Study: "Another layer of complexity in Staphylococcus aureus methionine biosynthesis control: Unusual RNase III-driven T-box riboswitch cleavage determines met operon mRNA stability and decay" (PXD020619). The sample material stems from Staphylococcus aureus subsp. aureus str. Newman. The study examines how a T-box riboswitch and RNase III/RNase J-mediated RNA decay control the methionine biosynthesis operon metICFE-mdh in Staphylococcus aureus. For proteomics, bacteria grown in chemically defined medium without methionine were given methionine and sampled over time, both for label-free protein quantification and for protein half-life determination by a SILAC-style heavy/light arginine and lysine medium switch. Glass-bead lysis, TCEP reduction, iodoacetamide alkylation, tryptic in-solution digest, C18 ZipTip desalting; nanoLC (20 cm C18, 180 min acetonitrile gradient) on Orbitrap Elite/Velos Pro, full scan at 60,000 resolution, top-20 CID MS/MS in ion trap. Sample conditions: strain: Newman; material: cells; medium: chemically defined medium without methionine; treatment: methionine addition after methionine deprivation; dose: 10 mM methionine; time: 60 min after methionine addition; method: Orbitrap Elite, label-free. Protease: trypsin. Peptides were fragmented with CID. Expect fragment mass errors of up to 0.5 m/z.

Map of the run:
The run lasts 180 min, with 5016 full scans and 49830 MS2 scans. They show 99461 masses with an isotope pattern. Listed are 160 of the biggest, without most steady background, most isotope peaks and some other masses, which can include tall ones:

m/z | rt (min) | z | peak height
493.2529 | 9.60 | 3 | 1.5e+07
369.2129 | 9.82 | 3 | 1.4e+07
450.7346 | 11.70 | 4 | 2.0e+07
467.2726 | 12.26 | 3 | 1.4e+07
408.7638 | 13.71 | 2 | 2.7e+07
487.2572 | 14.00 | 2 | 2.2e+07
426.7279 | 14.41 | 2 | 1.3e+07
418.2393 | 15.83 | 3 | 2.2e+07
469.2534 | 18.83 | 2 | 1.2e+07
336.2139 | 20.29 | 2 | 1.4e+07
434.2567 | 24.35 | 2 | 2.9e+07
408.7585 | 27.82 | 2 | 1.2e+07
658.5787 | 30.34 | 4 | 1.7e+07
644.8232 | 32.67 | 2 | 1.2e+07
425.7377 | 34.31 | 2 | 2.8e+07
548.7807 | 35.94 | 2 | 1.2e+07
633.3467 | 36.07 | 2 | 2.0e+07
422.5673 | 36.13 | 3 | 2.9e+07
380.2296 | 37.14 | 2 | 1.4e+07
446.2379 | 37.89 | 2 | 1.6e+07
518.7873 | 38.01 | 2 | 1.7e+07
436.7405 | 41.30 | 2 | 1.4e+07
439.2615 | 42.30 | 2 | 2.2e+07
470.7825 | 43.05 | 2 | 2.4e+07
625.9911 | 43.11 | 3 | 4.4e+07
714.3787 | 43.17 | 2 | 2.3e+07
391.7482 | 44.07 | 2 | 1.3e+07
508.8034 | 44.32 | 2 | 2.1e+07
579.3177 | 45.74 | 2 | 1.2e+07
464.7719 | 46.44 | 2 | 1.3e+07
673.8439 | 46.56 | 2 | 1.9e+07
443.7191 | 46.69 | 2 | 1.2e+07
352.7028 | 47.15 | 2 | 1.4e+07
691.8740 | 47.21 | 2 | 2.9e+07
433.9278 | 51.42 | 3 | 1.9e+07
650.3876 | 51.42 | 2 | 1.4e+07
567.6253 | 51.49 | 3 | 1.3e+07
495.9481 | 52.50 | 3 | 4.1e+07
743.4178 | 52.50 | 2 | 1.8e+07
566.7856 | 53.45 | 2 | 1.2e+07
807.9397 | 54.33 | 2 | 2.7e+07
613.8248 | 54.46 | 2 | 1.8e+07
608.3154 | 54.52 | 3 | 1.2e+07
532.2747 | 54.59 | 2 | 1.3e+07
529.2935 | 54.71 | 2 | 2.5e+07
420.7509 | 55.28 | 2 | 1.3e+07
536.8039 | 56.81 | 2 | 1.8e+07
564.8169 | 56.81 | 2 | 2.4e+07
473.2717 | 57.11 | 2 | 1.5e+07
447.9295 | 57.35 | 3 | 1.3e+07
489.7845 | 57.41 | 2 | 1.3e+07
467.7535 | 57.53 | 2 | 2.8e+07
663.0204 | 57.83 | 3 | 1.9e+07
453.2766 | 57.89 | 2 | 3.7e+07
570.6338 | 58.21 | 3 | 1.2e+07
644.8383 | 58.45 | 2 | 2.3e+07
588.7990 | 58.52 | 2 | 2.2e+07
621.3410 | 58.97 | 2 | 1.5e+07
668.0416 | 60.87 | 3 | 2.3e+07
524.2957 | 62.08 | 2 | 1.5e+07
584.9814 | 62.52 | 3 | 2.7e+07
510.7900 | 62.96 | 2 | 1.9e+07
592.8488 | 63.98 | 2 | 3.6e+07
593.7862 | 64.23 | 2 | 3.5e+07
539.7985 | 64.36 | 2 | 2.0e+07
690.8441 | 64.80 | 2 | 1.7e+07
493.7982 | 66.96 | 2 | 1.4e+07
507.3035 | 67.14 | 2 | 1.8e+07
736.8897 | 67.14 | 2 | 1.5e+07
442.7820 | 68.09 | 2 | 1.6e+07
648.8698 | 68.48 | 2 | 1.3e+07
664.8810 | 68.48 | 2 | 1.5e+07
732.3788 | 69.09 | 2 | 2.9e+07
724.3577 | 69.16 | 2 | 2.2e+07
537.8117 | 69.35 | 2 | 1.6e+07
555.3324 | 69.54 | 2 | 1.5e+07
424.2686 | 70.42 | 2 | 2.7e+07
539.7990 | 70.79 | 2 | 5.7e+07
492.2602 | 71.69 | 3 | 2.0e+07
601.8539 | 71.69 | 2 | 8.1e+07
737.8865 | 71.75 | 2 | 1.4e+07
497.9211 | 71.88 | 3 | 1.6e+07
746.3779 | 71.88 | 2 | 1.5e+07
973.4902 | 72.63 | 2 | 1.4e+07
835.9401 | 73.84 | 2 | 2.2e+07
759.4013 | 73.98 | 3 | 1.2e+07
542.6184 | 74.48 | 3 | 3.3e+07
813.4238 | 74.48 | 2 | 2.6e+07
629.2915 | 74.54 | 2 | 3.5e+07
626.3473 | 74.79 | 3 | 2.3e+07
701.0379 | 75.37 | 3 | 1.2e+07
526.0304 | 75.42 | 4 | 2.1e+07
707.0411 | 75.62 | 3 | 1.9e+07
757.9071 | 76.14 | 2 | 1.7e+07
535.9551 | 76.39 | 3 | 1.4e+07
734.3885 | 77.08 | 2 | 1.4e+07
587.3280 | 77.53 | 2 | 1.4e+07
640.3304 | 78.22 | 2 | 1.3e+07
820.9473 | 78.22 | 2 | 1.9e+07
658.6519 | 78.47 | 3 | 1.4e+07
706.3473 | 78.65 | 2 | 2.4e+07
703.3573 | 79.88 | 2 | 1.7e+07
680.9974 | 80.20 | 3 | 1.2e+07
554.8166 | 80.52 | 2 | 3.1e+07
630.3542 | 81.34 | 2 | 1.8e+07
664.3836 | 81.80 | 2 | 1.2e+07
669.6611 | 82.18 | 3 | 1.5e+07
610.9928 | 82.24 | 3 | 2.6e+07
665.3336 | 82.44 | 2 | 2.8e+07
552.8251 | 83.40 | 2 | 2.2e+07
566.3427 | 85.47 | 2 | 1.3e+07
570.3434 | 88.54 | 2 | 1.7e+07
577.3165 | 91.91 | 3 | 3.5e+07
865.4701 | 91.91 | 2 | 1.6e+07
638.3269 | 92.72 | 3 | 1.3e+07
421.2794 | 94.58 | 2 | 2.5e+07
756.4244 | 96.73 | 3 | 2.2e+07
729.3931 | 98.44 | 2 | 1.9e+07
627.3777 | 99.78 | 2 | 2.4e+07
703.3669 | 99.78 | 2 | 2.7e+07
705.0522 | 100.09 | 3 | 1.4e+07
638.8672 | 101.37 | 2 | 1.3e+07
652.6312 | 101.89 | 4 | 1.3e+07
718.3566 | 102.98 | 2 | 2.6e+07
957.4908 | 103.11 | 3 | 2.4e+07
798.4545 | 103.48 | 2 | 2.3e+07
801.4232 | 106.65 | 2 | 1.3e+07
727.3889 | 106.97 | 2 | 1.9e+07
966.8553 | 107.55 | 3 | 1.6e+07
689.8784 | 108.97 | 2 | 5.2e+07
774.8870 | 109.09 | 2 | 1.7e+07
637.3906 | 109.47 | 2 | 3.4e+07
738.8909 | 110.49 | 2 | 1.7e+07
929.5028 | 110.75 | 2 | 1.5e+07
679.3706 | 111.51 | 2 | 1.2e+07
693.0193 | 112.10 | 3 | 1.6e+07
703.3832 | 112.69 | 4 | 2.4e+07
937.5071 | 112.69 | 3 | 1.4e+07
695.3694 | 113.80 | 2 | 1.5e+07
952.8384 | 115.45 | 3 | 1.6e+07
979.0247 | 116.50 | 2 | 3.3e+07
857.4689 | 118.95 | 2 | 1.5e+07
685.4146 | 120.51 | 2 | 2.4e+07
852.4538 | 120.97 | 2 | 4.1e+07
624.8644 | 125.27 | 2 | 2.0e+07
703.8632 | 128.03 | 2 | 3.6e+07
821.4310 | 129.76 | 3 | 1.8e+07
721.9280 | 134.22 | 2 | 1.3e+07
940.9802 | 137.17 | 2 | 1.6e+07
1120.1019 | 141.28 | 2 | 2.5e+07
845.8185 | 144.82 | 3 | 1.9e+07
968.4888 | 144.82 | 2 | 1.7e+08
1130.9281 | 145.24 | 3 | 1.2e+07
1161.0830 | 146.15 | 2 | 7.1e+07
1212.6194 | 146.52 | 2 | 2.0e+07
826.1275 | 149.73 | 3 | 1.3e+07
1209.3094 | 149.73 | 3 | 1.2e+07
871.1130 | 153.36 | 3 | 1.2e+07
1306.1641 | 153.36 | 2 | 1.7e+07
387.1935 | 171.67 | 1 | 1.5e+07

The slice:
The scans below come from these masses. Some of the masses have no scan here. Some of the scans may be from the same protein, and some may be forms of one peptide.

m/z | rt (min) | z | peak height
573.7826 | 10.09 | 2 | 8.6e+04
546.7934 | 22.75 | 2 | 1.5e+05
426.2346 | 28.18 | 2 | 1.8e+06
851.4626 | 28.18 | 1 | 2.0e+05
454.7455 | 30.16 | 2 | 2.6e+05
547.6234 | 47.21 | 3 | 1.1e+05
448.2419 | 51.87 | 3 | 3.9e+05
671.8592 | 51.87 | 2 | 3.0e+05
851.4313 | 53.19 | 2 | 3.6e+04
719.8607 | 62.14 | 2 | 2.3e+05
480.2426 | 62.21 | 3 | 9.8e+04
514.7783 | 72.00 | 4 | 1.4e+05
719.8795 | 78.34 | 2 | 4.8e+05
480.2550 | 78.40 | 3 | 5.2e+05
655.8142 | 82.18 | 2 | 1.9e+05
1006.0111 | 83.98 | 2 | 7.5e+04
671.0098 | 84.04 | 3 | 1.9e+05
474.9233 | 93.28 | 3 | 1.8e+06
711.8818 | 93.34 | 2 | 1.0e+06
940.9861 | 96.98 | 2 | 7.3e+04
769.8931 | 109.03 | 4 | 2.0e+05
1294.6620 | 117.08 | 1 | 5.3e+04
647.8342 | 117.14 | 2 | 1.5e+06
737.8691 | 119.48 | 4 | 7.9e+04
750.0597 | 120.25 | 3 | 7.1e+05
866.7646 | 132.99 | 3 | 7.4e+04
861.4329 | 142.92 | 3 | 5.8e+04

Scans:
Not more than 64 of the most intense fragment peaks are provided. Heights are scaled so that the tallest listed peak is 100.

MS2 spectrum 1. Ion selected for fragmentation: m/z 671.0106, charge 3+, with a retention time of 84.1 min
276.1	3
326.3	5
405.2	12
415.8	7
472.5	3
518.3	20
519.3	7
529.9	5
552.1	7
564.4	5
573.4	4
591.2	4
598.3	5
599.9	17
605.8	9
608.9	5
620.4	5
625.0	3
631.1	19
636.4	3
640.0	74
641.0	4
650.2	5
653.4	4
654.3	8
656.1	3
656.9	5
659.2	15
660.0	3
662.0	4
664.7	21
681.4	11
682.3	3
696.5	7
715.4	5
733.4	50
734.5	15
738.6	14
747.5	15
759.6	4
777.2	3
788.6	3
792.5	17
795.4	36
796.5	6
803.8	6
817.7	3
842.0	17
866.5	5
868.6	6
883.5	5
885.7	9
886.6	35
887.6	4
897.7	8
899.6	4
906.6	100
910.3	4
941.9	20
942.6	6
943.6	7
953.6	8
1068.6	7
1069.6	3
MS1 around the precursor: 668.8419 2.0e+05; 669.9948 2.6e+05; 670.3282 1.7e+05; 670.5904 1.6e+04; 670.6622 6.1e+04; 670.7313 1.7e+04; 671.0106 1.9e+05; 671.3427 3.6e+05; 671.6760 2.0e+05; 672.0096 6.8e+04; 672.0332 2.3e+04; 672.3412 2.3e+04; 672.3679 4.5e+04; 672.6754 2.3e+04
Likeliest peptide: NKFETLPIDSANYIETR, probability 99%
From: Purine nucleoside phosphorylase SAV1187 (SAV1187, Q99US8) (or a close relative)
Identified fragments: 276.1 is y2, 405.2 is y3, 472.5 is b8^2+, 518.3 is y4, 529.9 is b9^2+, 573.4 is b10^2+, 599.9 is b11-H2O^2+, 608.9 is b11^2+, 620.4 is b5, 640.0 is y11^2+, 681.4 is y5, 682.3 is y5 isotope, 696.5 is y12^2+, 715.4 is b6-H2O, 733.4 is b6, 734.5 is b6 isotope, 738.6 is b13-H2O^2+ or y13-NH3^2+, 747.5 is b13^2+, 795.4 is y6, 796.5 is y6 isotope, 866.5 is y7, 868.6 is b15^2+, 943.6 is b8, 953.6 is y8, 1068.6 is y9, 1069.6 is y9 isotope

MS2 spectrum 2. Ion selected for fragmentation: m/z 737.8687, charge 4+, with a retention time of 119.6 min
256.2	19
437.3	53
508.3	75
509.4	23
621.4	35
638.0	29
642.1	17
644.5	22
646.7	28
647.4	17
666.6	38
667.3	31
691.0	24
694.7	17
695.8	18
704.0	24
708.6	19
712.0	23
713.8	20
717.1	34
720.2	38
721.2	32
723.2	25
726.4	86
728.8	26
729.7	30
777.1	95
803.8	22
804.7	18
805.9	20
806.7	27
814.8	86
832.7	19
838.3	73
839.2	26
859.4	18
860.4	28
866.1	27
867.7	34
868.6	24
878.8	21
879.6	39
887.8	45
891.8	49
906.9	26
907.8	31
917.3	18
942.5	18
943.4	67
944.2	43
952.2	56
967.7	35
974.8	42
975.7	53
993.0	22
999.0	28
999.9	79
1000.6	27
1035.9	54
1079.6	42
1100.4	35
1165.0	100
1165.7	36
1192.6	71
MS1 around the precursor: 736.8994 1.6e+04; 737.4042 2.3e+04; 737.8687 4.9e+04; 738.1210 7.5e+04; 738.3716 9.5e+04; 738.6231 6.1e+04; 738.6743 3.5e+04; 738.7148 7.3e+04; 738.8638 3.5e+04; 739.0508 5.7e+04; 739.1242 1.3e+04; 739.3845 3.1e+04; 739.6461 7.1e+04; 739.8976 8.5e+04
Likeliest peptide: YIDDRPYNITQHQLQLAEEIAFDR, probability 90%
From: Purine nucleoside phosphorylase SAV1187 (SAV1187, Q99US8)
Identified fragments: 437.3 is y3, 508.3 is y4, 509.4 is y4 isotope, 621.4 is y5, 667.3 is b16^3+, 717.1 is y12^2+, 814.8 is b20^3+ or y20^3+, 838.3 is b21^3+, 879.6 is y7 or b14^2+, 891.8 is y22^3+, 943.4 is b15^2+, 999.9 is b16^2+, 1035.9 is b17^2+, 1100.4 is b18^2+, 1165.0 is b19^2+

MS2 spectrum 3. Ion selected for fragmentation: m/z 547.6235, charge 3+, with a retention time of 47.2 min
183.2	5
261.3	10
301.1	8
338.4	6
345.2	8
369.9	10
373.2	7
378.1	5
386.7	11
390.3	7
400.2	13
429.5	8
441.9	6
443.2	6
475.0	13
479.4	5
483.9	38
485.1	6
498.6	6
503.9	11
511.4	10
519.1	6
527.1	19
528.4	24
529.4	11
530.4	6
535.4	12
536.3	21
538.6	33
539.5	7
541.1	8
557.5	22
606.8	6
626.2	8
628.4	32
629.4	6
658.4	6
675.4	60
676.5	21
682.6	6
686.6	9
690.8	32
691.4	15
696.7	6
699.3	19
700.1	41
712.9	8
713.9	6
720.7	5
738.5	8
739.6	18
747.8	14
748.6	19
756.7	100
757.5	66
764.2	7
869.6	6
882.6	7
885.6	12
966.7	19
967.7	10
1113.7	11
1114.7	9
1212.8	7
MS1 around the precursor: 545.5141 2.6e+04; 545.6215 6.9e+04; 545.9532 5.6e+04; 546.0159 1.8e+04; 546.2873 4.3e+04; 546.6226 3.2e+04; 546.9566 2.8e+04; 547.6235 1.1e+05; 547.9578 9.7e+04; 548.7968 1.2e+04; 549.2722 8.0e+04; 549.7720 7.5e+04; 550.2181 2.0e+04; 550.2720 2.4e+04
Likeliest peptide: KNWVFPIQTHENK, probability 99%
From: Purine nucleoside phosphorylase SAV1187 (SAV1187, Q99US8) (or a close relative)
Identified fragments: 261.3 is y2, 338.4 is b5^2+, 369.9 is y6-H2O^2+, 373.2 is y3-NH3, 386.7 is b6^2+, 390.3 is y3, 475.0 is y8-H2O^2+, 483.9 is y8^2+, 511.4 is b4-NH3, 528.4 is b4, 529.4 is b4 isotope, 557.5 is y9^2+, 606.8 is y10^2+, 628.4 is y5, 629.4 is y5 isotope, 658.4 is b5-NH3, 675.4 is b5, 676.5 is b5 isotope, 690.8 is b11^2+, 700.1 is y11^2+, 747.8 is b12^2+ or y12-H2O^2+, 756.7 is y12^2+, 869.6 is y7, 885.6 is b7, 966.7 is y8, 967.7 is y8 isotope, 1113.7 is y9, 1212.8 is y10

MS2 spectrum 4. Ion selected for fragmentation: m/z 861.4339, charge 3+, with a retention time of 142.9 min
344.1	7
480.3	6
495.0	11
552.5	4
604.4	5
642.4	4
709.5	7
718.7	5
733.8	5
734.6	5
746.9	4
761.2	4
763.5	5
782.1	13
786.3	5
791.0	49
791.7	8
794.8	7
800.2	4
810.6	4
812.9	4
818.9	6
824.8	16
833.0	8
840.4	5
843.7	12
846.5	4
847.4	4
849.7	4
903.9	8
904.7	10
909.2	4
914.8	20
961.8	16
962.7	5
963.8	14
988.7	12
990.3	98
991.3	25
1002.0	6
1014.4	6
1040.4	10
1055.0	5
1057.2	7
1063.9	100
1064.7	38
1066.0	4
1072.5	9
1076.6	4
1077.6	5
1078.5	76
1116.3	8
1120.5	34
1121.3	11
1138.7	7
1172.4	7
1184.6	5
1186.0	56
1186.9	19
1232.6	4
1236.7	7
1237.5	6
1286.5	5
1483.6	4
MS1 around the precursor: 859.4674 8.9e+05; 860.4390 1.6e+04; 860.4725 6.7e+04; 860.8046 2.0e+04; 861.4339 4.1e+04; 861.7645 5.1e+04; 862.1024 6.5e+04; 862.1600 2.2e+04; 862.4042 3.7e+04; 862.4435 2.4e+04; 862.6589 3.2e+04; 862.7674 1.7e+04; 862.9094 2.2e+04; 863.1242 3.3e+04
Likeliest peptide: LVMLFGDNLLDFTDPKEATAESR, probability 99%
From: 5'-nucleotidase, lipoprotein e(P4) family protein (NWMN_0249, A0A0H3K5Z1)
Identified fragments: 344.1 is b3, 495.0 is y9^2+, 552.5 is y10^2+, 604.4 is b5, 733.8 is y13^2+, 763.5 is y7, 846.5 is b15^2+, 903.9 is y16^2+, 961.8 is y17^2+, 988.7 is y9, 990.3 is y18^2+, 1063.9 is y19^2+, 1120.5 is y20^2+, 1186.0 is y21^2+

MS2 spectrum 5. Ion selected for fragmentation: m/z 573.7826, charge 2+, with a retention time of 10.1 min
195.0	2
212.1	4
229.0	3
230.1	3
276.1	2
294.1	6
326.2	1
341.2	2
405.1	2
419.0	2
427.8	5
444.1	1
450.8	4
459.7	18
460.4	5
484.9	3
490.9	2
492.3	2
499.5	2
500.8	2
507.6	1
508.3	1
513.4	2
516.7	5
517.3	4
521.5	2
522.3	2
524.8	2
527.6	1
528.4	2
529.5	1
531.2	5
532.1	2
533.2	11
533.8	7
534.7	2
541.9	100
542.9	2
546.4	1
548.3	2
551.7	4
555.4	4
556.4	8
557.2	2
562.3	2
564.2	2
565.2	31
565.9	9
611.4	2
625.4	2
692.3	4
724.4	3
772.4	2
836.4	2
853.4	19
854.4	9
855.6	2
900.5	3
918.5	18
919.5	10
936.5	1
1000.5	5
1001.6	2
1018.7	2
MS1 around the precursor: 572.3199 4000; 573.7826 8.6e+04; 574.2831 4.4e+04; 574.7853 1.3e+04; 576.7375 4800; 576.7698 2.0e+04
Likeliest peptide: NNPERIEM[Oxidation]K, probability 98%
From: Large ribosomal subunit protein bL33B (rpmG2, A6QGN7)
Identified fragments: 212.1 is b2-NH3, 229.0 is b2, 294.1 is y2, 405.1 is y3-H2O, 459.7 is y7^2+, 565.2 is p-H2O^2+, 692.3 is y5, 724.4 is b6, 836.4 is b7-NH3, 853.4 is b7, 854.4 is b7 isotope, 900.5 is y7-H2O, 918.5 is y7, 919.5 is y7 isotope, 1000.5 is b8, 1001.6 is b8 isotope

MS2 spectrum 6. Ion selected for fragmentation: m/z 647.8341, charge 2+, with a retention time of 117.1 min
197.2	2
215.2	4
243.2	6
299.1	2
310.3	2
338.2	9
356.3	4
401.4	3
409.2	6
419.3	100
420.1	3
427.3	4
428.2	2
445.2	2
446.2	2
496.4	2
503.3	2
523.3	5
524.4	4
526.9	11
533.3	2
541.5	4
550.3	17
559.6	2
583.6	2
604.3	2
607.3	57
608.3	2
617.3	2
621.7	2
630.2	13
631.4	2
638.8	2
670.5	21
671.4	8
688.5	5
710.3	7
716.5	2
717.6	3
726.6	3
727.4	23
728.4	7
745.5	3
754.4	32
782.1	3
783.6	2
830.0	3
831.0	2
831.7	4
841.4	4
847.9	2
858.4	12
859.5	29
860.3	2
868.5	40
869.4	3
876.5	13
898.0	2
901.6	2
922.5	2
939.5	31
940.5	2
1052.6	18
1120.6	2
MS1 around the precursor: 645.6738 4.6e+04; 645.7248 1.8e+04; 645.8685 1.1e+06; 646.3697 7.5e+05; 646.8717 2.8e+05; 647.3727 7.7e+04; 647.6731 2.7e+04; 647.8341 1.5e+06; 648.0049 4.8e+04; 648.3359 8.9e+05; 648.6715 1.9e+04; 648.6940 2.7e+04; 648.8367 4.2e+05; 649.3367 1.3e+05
Likeliest peptide: ELLANFGMPFR, probability 99%
From: Large ribosomal subunit protein uL5 (rplE, A6QJ80)
Identified fragments: 215.2 is a2, 243.2 is b2, 338.2 is b3-H2O, 356.3 is b3, 401.4 is y3-H2O, 419.3 is y3, 420.1 is y3 isotope, 427.3 is b4, 428.2 is b4 isotope, 523.3 is b5-H2O, 526.9 is y9^2+, 541.5 is b5, 550.3 is y4, 607.3 is y5, 608.3 is y5 isotope, 670.5 is b6-H2O, 688.5 is b6, 727.4 is b7-H2O, 745.5 is b7, 754.4 is y6, 858.4 is b8-H2O, 859.5 is b8-NH3, 868.5 is y7, 869.4 is y7 isotope, 876.5 is b8, 922.5 is y8-NH3, 939.5 is y8, 940.5 is y8 isotope, 1052.6 is y9, 1120.6 is b10

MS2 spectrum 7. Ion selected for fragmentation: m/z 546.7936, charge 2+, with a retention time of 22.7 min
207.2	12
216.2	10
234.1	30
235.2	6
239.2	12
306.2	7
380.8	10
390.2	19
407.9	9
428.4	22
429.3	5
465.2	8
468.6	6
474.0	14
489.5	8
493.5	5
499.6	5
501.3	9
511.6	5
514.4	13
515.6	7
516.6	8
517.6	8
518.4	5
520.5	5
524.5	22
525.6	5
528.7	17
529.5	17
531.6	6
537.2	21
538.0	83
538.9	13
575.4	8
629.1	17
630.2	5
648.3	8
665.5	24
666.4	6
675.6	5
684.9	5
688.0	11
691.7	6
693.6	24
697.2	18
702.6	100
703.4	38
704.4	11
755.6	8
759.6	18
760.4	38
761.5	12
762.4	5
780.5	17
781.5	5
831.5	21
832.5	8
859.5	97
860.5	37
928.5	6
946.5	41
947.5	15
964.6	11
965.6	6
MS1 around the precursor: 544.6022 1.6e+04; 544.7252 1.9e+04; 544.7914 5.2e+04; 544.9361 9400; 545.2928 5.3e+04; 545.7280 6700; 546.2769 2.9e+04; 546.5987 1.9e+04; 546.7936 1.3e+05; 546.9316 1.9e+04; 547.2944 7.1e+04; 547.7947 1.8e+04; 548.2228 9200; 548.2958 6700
Likeliest peptide: [Carbamidomethyl]-VRDFQGVSK, probability 80%
From: Large ribosomal subunit protein uL5 (rplE, A6QJ80), if the peptide is right
Identified fragments: 216.2 is y2-H2O, 234.1 is y2, 380.8 is b6^2+, 390.2 is y4, 428.4 is b3, 429.3 is b3 isotope, 474.0 is b8^2+, 501.3 is y5-NH3, 538.0 is p-H2O^2+, 575.4 is b4, 665.5 is y6, 666.4 is y6 isotope, 760.4 is b6, 761.5 is b6 isotope, 780.5 is y7, 781.5 is y7 isotope, 859.5 is b7, 860.5 is b7 isotope, 928.5 is b8-H2O, 946.5 is b8, 947.5 is b8 isotope

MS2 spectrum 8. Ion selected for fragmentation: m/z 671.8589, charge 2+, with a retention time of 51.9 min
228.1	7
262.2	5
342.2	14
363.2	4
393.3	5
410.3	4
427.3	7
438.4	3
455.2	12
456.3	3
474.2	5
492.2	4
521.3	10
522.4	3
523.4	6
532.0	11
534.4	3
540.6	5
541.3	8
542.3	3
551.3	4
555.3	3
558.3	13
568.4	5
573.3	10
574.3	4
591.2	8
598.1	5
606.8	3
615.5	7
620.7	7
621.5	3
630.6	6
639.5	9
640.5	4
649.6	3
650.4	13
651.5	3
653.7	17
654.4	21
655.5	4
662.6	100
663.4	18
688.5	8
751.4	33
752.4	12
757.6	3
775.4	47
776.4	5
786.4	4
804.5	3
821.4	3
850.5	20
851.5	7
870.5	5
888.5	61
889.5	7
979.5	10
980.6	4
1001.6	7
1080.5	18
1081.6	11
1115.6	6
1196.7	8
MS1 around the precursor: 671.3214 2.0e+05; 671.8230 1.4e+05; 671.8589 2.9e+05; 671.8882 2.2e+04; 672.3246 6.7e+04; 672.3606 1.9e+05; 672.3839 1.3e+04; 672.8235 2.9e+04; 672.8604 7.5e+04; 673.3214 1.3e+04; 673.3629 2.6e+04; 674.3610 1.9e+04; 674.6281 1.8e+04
Likeliest peptide: LNNIISFEQHK, probability 99%
From: Demethylmenaquinone methyltransferase (menG, A6QH20)
Identified fragments: 228.1 is b2, 342.2 is b3, 427.3 is a4, 438.4 is b4-NH3, 455.2 is b4, 456.3 is b4 isotope, 541.3 is y4, 542.3 is y4 isotope, 551.3 is b5-NH3, 558.3 is y9^2+, 568.4 is b5, 615.5 is y10^2+, 662.6 is p-H2O^2+, 688.5 is y5, 775.4 is y6, 776.4 is y6 isotope, 870.5 is y7-H2O, 888.5 is y7, 889.5 is y7 isotope, 1001.6 is y8, 1115.6 is y9, 1196.7 is b10

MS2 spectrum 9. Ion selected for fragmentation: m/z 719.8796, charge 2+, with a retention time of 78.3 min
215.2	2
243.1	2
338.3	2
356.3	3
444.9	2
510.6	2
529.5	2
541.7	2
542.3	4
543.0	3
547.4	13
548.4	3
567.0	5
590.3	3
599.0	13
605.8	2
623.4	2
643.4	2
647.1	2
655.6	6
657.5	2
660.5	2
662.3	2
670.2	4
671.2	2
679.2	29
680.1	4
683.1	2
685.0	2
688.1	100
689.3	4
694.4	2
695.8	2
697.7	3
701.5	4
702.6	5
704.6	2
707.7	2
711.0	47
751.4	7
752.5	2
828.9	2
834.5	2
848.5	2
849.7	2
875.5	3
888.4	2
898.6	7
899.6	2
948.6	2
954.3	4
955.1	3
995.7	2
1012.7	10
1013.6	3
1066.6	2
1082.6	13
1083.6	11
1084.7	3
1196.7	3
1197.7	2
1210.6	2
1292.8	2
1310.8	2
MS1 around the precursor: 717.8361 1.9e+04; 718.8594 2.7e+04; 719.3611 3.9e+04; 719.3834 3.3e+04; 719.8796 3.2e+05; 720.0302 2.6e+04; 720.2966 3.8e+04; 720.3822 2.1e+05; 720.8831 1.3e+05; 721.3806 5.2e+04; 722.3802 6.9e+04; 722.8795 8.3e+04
Against scan 6, the neutral mass is about 144.09 Da heavier. Shared peaks include scan 6's b3. Shifted by that mass: that scan's y4 to 694.4 (y5 here), y5 to 751.4 (y6 here), y6 to 898.6 (y7 here), y7 to 1012.7 (y8 here), y8 to 1083.6 (y9 here).
Likeliest peptide: ELLANFGM[Oxidation]PFRK, probability 99%
From: Large ribosomal subunit protein uL5 (rplE, A6QJ80)
Identified fragments: 215.2 is a2, 356.3 is b3, 542.3 is y9^2+, 547.4 is y4, 548.4 is y4 isotope, 599.0 is y10^2+, 655.6 is y11^2+, 694.4 is y5, 711.0 is p-H2O^2+, 751.4 is y6, 752.5 is y6 isotope, 875.5 is b8-NH3, 898.6 is y7, 899.6 is y7 isotope, 1012.7 is y8, 1013.6 is y8 isotope, 1083.6 is y9, 1084.7 is y9 isotope, 1196.7 is y10, 1197.7 is y10 isotope

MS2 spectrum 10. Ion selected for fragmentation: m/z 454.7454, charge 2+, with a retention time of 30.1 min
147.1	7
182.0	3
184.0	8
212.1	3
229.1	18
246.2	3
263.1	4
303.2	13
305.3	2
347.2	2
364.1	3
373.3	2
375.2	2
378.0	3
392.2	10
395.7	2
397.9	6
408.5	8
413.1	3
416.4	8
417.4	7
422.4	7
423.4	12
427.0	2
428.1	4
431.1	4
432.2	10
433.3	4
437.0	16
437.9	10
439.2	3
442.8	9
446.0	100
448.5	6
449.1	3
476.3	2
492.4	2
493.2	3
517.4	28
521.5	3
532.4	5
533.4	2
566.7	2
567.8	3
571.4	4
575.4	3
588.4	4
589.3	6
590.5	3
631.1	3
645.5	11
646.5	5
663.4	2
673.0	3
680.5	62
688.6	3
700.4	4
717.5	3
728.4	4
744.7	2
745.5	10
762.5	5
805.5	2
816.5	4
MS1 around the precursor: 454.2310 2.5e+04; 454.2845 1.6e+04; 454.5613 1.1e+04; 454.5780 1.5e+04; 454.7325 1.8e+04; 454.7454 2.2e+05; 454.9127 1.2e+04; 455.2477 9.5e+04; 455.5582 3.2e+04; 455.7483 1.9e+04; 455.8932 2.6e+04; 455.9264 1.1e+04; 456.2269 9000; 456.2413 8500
Likeliest peptide: [Carbamidomethyl]-GNYTLGVK, probability 65%
From: Large ribosomal subunit protein uL5 (rplE, A6QJ80), if the peptide is right
Identified fragments: 147.1 is y1, 212.1 is b2-NH3, 229.1 is b2, 246.2 is y2, 303.2 is y3, 375.2 is b3-NH3, 392.2 is b3, 416.4 is y4, 446.0 is p-H2O^2+, 493.2 is b4, 517.4 is y5, 588.4 is b5-H2O, 589.3 is b5-NH3, 680.5 is y6, 745.5 is b7-NH3, 762.5 is b7

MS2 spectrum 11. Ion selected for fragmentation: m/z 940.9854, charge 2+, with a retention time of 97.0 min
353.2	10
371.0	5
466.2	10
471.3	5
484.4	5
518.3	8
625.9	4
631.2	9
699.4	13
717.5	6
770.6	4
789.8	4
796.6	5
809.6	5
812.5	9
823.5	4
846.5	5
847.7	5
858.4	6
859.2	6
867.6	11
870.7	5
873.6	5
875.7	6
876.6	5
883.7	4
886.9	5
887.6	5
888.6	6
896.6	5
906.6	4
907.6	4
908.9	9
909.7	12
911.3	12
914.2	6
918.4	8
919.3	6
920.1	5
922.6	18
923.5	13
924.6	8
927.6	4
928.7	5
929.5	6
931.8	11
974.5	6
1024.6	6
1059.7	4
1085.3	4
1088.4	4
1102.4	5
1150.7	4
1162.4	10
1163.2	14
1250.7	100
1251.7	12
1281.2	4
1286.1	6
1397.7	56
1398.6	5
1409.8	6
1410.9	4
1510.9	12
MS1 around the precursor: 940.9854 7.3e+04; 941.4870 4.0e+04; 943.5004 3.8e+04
Likeliest peptide: EQLIFPEIDYDK[Carbamidomethyl]VSK, probability 65%
From: Large ribosomal subunit protein uL5 (rplE, A6QJ80), if the peptide is right
Identified fragments: 353.2 is b3-H2O, 371.0 is b3, 466.2 is b4-H2O, 484.4 is b4, 518.3 is y4, 625.9 is y10^2+, 631.2 is b5, 699.4 is y11^2+, 796.6 is y6, 812.5 is y13^2+, 867.6 is y14-H2O^2+, 911.3 is y7, 931.8 is p-H2O^2+, 1024.6 is y8, 1250.7 is y10, 1251.7 is y10 isotope, 1397.7 is y11, 1398.6 is y11 isotope, 1510.9 is y12

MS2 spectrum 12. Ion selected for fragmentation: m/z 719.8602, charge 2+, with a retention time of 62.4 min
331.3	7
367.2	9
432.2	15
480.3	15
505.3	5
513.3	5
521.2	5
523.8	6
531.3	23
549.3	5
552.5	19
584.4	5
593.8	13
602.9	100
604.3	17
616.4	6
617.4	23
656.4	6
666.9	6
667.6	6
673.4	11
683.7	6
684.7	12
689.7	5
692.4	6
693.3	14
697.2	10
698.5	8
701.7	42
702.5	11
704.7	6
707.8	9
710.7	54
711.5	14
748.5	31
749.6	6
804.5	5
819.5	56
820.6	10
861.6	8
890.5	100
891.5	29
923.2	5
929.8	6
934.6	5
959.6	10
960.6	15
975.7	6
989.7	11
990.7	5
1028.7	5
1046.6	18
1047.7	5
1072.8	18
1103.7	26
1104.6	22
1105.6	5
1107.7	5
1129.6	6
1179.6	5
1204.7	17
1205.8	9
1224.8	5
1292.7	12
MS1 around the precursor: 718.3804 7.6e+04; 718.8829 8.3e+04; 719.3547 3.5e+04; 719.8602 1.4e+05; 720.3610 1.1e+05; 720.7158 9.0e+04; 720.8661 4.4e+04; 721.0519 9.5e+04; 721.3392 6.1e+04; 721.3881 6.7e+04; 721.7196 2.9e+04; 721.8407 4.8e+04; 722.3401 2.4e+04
Likeliest peptide: SFTGGVAAMHLGYK, probability 99%
From: Demethylmenaquinone methyltransferase (menG, A6QH20)
Identified fragments: 367.2 is y3, 432.2 is b5-H2O, 480.3 is y4, 523.8 is y10^2+, 531.3 is b6-H2O, 549.3 is b6, 552.5 is y11^2+, 602.9 is y12^2+, 617.4 is y5, 673.4 is b8-H2O, 710.7 is p-H2O^2+, 748.5 is y6, 749.6 is y6 isotope, 804.5 is b9-H2O, 819.5 is y7, 820.6 is y7 isotope, 890.5 is y8, 891.5 is y8 isotope, 959.6 is b10, 989.7 is y9, 990.7 is y9 isotope, 1028.7 is y10-H2O, 1046.6 is y10, 1047.7 is y10 isotope, 1103.7 is y11, 1104.6 is y11 isotope, 1129.6 is b12, 1204.7 is y12, 1205.8 is y12 isotope, 1292.7 is b13

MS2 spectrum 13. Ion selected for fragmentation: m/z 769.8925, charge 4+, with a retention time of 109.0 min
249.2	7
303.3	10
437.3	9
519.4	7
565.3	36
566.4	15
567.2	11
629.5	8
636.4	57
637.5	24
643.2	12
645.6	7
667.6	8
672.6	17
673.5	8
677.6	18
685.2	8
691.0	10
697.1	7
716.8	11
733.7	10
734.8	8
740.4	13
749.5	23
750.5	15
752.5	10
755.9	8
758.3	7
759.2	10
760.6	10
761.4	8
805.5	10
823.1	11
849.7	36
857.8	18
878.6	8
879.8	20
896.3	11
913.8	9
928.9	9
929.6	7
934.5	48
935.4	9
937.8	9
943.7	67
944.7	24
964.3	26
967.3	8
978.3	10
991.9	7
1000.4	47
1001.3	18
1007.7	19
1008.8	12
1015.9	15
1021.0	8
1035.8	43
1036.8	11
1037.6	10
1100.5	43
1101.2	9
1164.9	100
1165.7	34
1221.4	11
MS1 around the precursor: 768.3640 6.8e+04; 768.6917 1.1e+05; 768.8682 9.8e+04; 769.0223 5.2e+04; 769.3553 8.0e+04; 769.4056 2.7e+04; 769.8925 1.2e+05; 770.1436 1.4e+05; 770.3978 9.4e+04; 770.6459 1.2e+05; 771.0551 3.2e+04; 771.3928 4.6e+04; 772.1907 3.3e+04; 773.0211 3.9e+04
Against scan 2, this peptide measures about 128.10 Da heavier. Recurring here: that scan's b15^2+, b16^2+, b17^2+, b18^2+ and b19^2+. Moved by the same mass: that scan's y3 to 565.3 (y4 here), y4 to 636.4 (y5 here), y5 to 749.5 (y6 here).
Likeliest peptide: YIDDRPYNITQHQLQLAEEIAFDRK, probability 99%
From: Purine nucleoside phosphorylase SAV1187 (SAV1187, Q99US8)
Identified fragments: 249.2 is a2, 303.3 is y2, 519.4 is b8^2+, 565.3 is y4, 566.4 is y4 isotope, 629.5 is b15^3+, 636.4 is y5, 637.5 is y5 isotope, 643.2 is y16^3+, 645.6 is b5-H2O, 749.5 is y6, 759.2 is b12^2+, 760.6 is b6, 823.1 is b13^2+, 849.7 is y14^2+, 857.8 is y21^3+, 878.6 is y7, 879.8 is b14^2+, 913.8 is y15^2+, 934.5 is y23^3+ or b15-H2O^2+, 943.7 is b15^2+, 964.3 is y16^2+, 1000.4 is b16^2+, 1007.7 is y8, 1008.8 is y8 isotope, 1021.0 is y17^2+, 1035.8 is b17^2+, 1100.5 is b18^2+, 1164.9 is b19^2+, 1221.4 is b20^2+

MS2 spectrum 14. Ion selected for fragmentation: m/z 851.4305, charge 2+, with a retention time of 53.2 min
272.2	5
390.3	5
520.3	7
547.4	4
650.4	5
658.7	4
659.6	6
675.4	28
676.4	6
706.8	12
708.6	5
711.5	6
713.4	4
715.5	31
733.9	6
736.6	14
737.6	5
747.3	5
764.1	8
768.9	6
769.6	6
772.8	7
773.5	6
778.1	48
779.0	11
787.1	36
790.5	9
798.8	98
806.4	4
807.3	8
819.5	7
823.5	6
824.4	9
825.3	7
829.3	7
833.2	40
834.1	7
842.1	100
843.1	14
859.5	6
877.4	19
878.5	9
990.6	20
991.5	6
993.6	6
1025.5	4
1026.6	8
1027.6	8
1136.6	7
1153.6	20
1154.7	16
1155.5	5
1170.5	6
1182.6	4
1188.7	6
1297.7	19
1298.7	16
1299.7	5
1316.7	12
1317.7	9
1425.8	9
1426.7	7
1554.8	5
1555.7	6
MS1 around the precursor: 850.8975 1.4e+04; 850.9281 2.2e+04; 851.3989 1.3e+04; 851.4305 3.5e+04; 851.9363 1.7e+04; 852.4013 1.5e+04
Likeliest peptide: GVDIYYISDRDKEK isolated at M+1, probability 99%
From: 5'-nucleotidase, lipoprotein e(P4) family protein (NWMN_0249, A0A0H3K5Z1)
Identified fragments: 272.2 is b3, 520.3 is a5, 675.4 is y5, 676.4 is y5 isotope, 711.5 is b6, 715.5 is y11^2+, 778.1 is b13^2+, 790.5 is y6, 806.4 is b7-H2O, 824.4 is b7, 842.1 is p-H2O^2+, 859.5 is y7-H2O, 877.4 is y7, 878.5 is y7 isotope, 990.6 is y8, 991.5 is y8 isotope, 1026.6 is b9, 1136.6 is y9-NH3, 1153.6 is y9, 1154.7 is y9 isotope, 1182.6 is b10, 1297.7 is b11, 1316.7 is y10, 1317.7 is y10 isotope, 1425.8 is b12, 1426.7 is b12 isotope, 1554.8 is b13

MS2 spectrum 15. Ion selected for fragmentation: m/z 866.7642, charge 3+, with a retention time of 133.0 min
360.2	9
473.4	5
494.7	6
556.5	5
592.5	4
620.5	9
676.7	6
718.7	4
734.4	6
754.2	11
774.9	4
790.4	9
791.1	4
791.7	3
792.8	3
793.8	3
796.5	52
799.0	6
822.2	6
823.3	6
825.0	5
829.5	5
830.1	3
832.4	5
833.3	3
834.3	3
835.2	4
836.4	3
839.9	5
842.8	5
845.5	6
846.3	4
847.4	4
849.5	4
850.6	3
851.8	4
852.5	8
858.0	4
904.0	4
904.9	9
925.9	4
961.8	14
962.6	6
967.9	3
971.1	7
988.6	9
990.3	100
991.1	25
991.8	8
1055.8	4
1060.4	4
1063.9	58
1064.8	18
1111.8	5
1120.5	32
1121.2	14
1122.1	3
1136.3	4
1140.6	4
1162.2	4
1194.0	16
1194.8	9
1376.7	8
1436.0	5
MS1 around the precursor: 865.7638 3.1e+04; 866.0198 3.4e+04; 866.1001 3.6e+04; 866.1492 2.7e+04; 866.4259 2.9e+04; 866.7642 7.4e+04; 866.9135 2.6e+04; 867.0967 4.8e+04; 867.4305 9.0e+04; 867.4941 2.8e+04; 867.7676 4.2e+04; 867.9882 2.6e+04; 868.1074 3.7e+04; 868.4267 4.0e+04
Against scan 4, this peptide measures about 15.99 Da heavier. The peaks in common include that scan's y9, y16^2+, y17^2+, y18^2+, y19^2+ and y20^2+. Moved by the same mass, divided by the ion's charge: scan 4's b3 to 360.2, b5 to 620.5, y21^2+ to 1194.0.
Likeliest peptide: LVM[Oxidation]LFGDNLLDFTDPKEATAESR, probability 90%
From: 5'-nucleotidase, lipoprotein e(P4) family protein (NWMN_0249, A0A0H3K5Z1)
Identified fragments: 360.2 is b3, 473.4 is b4, 620.5 is b5, 790.4 is y14^2+ or y21-H2O^3+, 796.5 is y21^3+, 904.0 is y16^2+, 961.8 is y17^2+, 988.6 is y9, 990.3 is y18^2+, 1063.9 is y19^2+, 1120.5 is y20^2+, 1194.0 is y21^2+, 1376.7 is b12-H2O

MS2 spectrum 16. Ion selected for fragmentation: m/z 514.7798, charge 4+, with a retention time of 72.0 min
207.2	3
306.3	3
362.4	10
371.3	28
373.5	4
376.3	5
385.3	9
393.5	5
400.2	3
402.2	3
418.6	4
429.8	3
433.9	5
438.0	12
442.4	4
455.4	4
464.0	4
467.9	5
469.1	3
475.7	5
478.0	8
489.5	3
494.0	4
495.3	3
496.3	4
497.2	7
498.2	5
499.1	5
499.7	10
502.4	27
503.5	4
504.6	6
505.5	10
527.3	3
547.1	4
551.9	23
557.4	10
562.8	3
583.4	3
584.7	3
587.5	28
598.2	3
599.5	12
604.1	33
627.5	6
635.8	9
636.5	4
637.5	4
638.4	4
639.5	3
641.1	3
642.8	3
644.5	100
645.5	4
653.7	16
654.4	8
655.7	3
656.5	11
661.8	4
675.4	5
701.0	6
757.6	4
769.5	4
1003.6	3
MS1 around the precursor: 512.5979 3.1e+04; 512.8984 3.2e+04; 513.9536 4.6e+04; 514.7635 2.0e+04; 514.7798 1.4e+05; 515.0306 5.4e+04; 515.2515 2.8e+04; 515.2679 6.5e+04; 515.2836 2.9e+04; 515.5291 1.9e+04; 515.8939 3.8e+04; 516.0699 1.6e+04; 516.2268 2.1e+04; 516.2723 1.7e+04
Likeliest peptide: unknown

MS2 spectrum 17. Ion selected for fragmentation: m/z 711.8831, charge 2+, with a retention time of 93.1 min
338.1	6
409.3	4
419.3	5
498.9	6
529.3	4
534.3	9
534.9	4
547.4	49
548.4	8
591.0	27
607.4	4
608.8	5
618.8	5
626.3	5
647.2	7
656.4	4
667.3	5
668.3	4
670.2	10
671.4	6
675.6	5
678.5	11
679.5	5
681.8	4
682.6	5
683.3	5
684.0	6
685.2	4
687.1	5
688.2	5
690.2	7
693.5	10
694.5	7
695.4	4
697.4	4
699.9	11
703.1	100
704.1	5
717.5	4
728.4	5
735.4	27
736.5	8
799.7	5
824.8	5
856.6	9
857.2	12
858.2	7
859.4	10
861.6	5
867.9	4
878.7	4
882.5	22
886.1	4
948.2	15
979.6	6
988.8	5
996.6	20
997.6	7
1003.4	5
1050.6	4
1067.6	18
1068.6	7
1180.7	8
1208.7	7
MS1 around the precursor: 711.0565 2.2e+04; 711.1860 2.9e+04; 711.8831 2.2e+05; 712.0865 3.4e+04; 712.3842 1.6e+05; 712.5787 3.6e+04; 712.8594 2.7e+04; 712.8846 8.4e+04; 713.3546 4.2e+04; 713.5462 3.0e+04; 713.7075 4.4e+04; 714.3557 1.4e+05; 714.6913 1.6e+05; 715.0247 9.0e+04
Compared with scan 9, the neutral mass is about 15.99 Da lighter. The peaks in common include that scan's y4. Moved by the same mass: that scan's y5 to 678.5, y6 to 735.4, y7 to 882.5, y8 to 996.6, y9 to 1067.6.
Likeliest peptide: ELLANFGMPFRK, probability 99%
From: Large ribosomal subunit protein uL5 (rplE, A6QJ80)
Identified fragments: 409.3 is b4-H2O, 498.9 is y8^2+, 529.3 is y4-H2O, 534.3 is y9^2+, 547.4 is y4, 548.4 is y4 isotope, 591.0 is y10^2+, 678.5 is y5, 679.5 is y5 isotope, 703.1 is p-H2O^2+, 728.4 is b7-NH3, 735.4 is y6, 736.5 is y6 isotope, 859.4 is b8-NH3, 882.5 is y7, 979.6 is y8-NH3, 996.6 is y8, 997.6 is y8 isotope, 1050.6 is y9-NH3, 1067.6 is y9, 1068.6 is y9 isotope, 1180.7 is y10

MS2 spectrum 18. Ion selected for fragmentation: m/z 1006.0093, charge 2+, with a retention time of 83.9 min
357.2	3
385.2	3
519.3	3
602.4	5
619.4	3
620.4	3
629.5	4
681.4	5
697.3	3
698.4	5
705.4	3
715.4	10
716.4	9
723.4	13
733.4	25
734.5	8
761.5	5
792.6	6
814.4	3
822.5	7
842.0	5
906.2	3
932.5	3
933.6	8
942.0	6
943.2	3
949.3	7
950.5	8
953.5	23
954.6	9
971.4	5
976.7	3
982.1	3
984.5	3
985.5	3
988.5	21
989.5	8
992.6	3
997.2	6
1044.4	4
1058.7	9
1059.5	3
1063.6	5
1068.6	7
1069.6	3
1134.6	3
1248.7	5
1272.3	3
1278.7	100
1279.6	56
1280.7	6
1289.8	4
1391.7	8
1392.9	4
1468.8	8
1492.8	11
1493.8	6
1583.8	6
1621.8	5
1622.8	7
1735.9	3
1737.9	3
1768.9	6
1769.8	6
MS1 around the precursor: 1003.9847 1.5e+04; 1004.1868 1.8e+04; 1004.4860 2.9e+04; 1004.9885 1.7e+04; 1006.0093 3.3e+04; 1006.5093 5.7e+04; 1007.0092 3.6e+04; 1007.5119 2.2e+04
Same neutral mass as scan 1, in a different charge state and at about the same time. Shared peaks include that scan's b5, b6, y5, y8 and y9.
Likeliest peptide: NKFETLPIDSANYIETR, probability 99%
From: Purine nucleoside phosphorylase SAV1187 (SAV1187, Q99US8) (or a close relative)
Identified fragments: 519.3 is b4, 602.4 is b5-H2O, 620.4 is b5, 681.4 is y5, 705.4 is a6, 715.4 is b6-H2O, 733.4 is b6, 734.5 is b6 isotope, 953.5 is y8, 954.6 is y8 isotope, 997.2 is p-H2O^2+, 1058.7 is b9, 1059.5 is b9 isotope, 1068.6 is y9, 1069.6 is y9 isotope, 1278.7 is y11, 1279.6 is y11 isotope, 1391.7 is y12, 1392.9 is y12 isotope, 1492.8 is y13, 1493.8 is b13, 1621.8 is y14, 1735.9 is b15, 1768.9 is y15, 1769.8 is y15 isotope

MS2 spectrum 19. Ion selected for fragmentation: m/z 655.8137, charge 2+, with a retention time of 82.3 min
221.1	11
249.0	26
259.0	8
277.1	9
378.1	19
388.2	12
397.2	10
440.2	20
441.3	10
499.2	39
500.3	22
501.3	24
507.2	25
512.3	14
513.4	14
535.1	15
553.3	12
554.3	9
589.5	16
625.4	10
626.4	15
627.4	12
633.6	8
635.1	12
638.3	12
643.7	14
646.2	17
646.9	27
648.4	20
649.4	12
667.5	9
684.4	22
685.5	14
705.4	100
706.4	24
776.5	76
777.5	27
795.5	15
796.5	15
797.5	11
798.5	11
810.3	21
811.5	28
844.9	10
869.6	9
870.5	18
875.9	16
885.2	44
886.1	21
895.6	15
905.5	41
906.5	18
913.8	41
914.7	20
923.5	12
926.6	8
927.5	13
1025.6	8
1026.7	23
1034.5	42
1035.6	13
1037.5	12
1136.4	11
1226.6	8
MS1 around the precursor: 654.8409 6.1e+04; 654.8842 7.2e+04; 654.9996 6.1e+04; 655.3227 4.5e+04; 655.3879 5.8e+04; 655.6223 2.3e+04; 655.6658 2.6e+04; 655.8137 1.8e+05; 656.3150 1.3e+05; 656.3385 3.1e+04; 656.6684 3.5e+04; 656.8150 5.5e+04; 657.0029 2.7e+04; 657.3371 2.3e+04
Likeliest peptide: unidentified

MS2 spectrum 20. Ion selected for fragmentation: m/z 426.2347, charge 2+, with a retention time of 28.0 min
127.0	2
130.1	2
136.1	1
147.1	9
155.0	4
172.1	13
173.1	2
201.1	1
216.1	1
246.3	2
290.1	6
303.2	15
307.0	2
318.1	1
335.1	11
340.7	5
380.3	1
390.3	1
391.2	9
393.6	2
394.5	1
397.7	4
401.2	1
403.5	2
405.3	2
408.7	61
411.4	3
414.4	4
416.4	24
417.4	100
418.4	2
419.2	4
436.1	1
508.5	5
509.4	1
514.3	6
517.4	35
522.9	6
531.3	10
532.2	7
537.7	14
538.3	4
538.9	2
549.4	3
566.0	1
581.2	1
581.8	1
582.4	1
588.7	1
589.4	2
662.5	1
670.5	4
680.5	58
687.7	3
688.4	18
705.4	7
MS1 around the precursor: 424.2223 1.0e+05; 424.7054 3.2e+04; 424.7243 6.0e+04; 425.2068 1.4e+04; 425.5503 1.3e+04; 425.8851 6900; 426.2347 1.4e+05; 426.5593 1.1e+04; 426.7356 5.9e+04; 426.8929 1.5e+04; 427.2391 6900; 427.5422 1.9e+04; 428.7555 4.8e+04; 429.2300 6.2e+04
Likeliest peptide: GNYTLGVK, probability 99%
From: Large ribosomal subunit protein uL5 (rplE, A6QJ80)
Identified fragments: 130.1 is y1-NH3, 147.1 is y1, 155.0 is b2-NH3, 172.1 is b2, 303.2 is y3, 335.1 is b3, 340.7 is y6^2+, 397.7 is y7^2+, 416.4 is y4, 417.4 is p-H2O^2+, 419.2 is b4-NH3, 517.4 is y5, 531.3 is b5-H2O, 549.4 is b5, 589.4 is b6-NH3, 680.5 is y6, 688.4 is b7-NH3, 705.4 is b7

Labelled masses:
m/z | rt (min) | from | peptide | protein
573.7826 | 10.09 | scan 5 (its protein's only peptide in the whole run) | NNPERIEM[Oxidation]K | rpmG2 (rests on one peptide)
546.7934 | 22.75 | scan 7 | [Carbamidomethyl]-VRDFQGVSK (uncertain) | rplE, if the peptide is right
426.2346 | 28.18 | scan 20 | GNYTLGVK | rplE
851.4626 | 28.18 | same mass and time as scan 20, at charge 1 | GNYTLGVK | rplE
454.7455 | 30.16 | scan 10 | [Carbamidomethyl]-GNYTLGVK (uncertain) | rplE, if the peptide is right
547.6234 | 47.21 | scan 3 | KNWVFPIQTHENK | SAV1187 (or a close relative)
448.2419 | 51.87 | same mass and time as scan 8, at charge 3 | LNNIISFEQHK | menG
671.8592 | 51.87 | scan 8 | LNNIISFEQHK | menG
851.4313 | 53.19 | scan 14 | GVDIYYISDRDKEK isolated at M+1 | 5'-nucleotidase, lipoprotein e(P4) family protein (A0A0H3K5Z1)
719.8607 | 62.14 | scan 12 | SFTGGVAAMHLGYK | menG
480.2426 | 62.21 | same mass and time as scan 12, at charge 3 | SFTGGVAAMHLGYK | menG
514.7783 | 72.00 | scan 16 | unassigned | -
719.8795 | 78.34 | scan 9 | ELLANFGM[Oxidation]PFRK | rplE
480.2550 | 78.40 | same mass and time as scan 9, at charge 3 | ELLANFGM[Oxidation]PFRK | rplE
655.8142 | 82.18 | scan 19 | unassigned | -
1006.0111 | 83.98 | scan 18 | NKFETLPIDSANYIETR | SAV1187 (or a close relative)
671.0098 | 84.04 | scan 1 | NKFETLPIDSANYIETR | SAV1187 (or a close relative)
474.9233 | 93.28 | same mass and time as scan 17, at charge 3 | ELLANFGMPFRK | rplE
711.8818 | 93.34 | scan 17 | ELLANFGMPFRK | rplE
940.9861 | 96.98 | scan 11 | EQLIFPEIDYDK[Carbamidomethyl]VSK (uncertain) | rplE, if the peptide is right
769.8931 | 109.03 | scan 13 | YIDDRPYNITQHQLQLAEEIAFDRK | SAV1187
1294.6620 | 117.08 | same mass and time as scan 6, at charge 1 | ELLANFGMPFR | rplE
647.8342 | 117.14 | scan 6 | ELLANFGMPFR | rplE
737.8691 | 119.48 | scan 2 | YIDDRPYNITQHQLQLAEEIAFDR | SAV1187
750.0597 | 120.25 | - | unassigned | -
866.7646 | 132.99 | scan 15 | LVM[Oxidation]LFGDNLLDFTDPKEATAESR | 5'-nucleotidase, lipoprotein e(P4) family protein (A0A0H3K5Z1)
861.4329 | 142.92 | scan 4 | LVMLFGDNLLDFTDPKEATAESR | 5'-nucleotidase, lipoprotein e(P4) family protein (A0A0H3K5Z1)

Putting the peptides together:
- Scans 1, 2, 3, 13 and 18: 4 peptides of Purine nucleoside phosphorylase SAV1187 (SAV1187, Q99US8). These scans cover residues 46-82 and 186-202 of its 263 residues. 2 of the peptides could also come from a close relative.
- Scans 4, 14 and 15: 2 peptides of 5'-nucleotidase, lipoprotein e(P4) family protein (NWMN_0249, A0A0H3K5Z1). These scans cover residues 155-168 and 213-235 of its 296 residues.
- Scans 6, 9, 17 and 20: 3 peptides of Large ribosomal subunit protein uL5 (rplE, A6QJ80). These scans cover residues 126-133 and 168-179 of its 179 residues. Scans 7, 10 and 11 may belong here too.
- Scans 8 and 12: 2 peptides of Demethylmenaquinone methyltransferase (menG, A6QH20). These scans cover residues 25-35 and 220-233 of its 241 residues.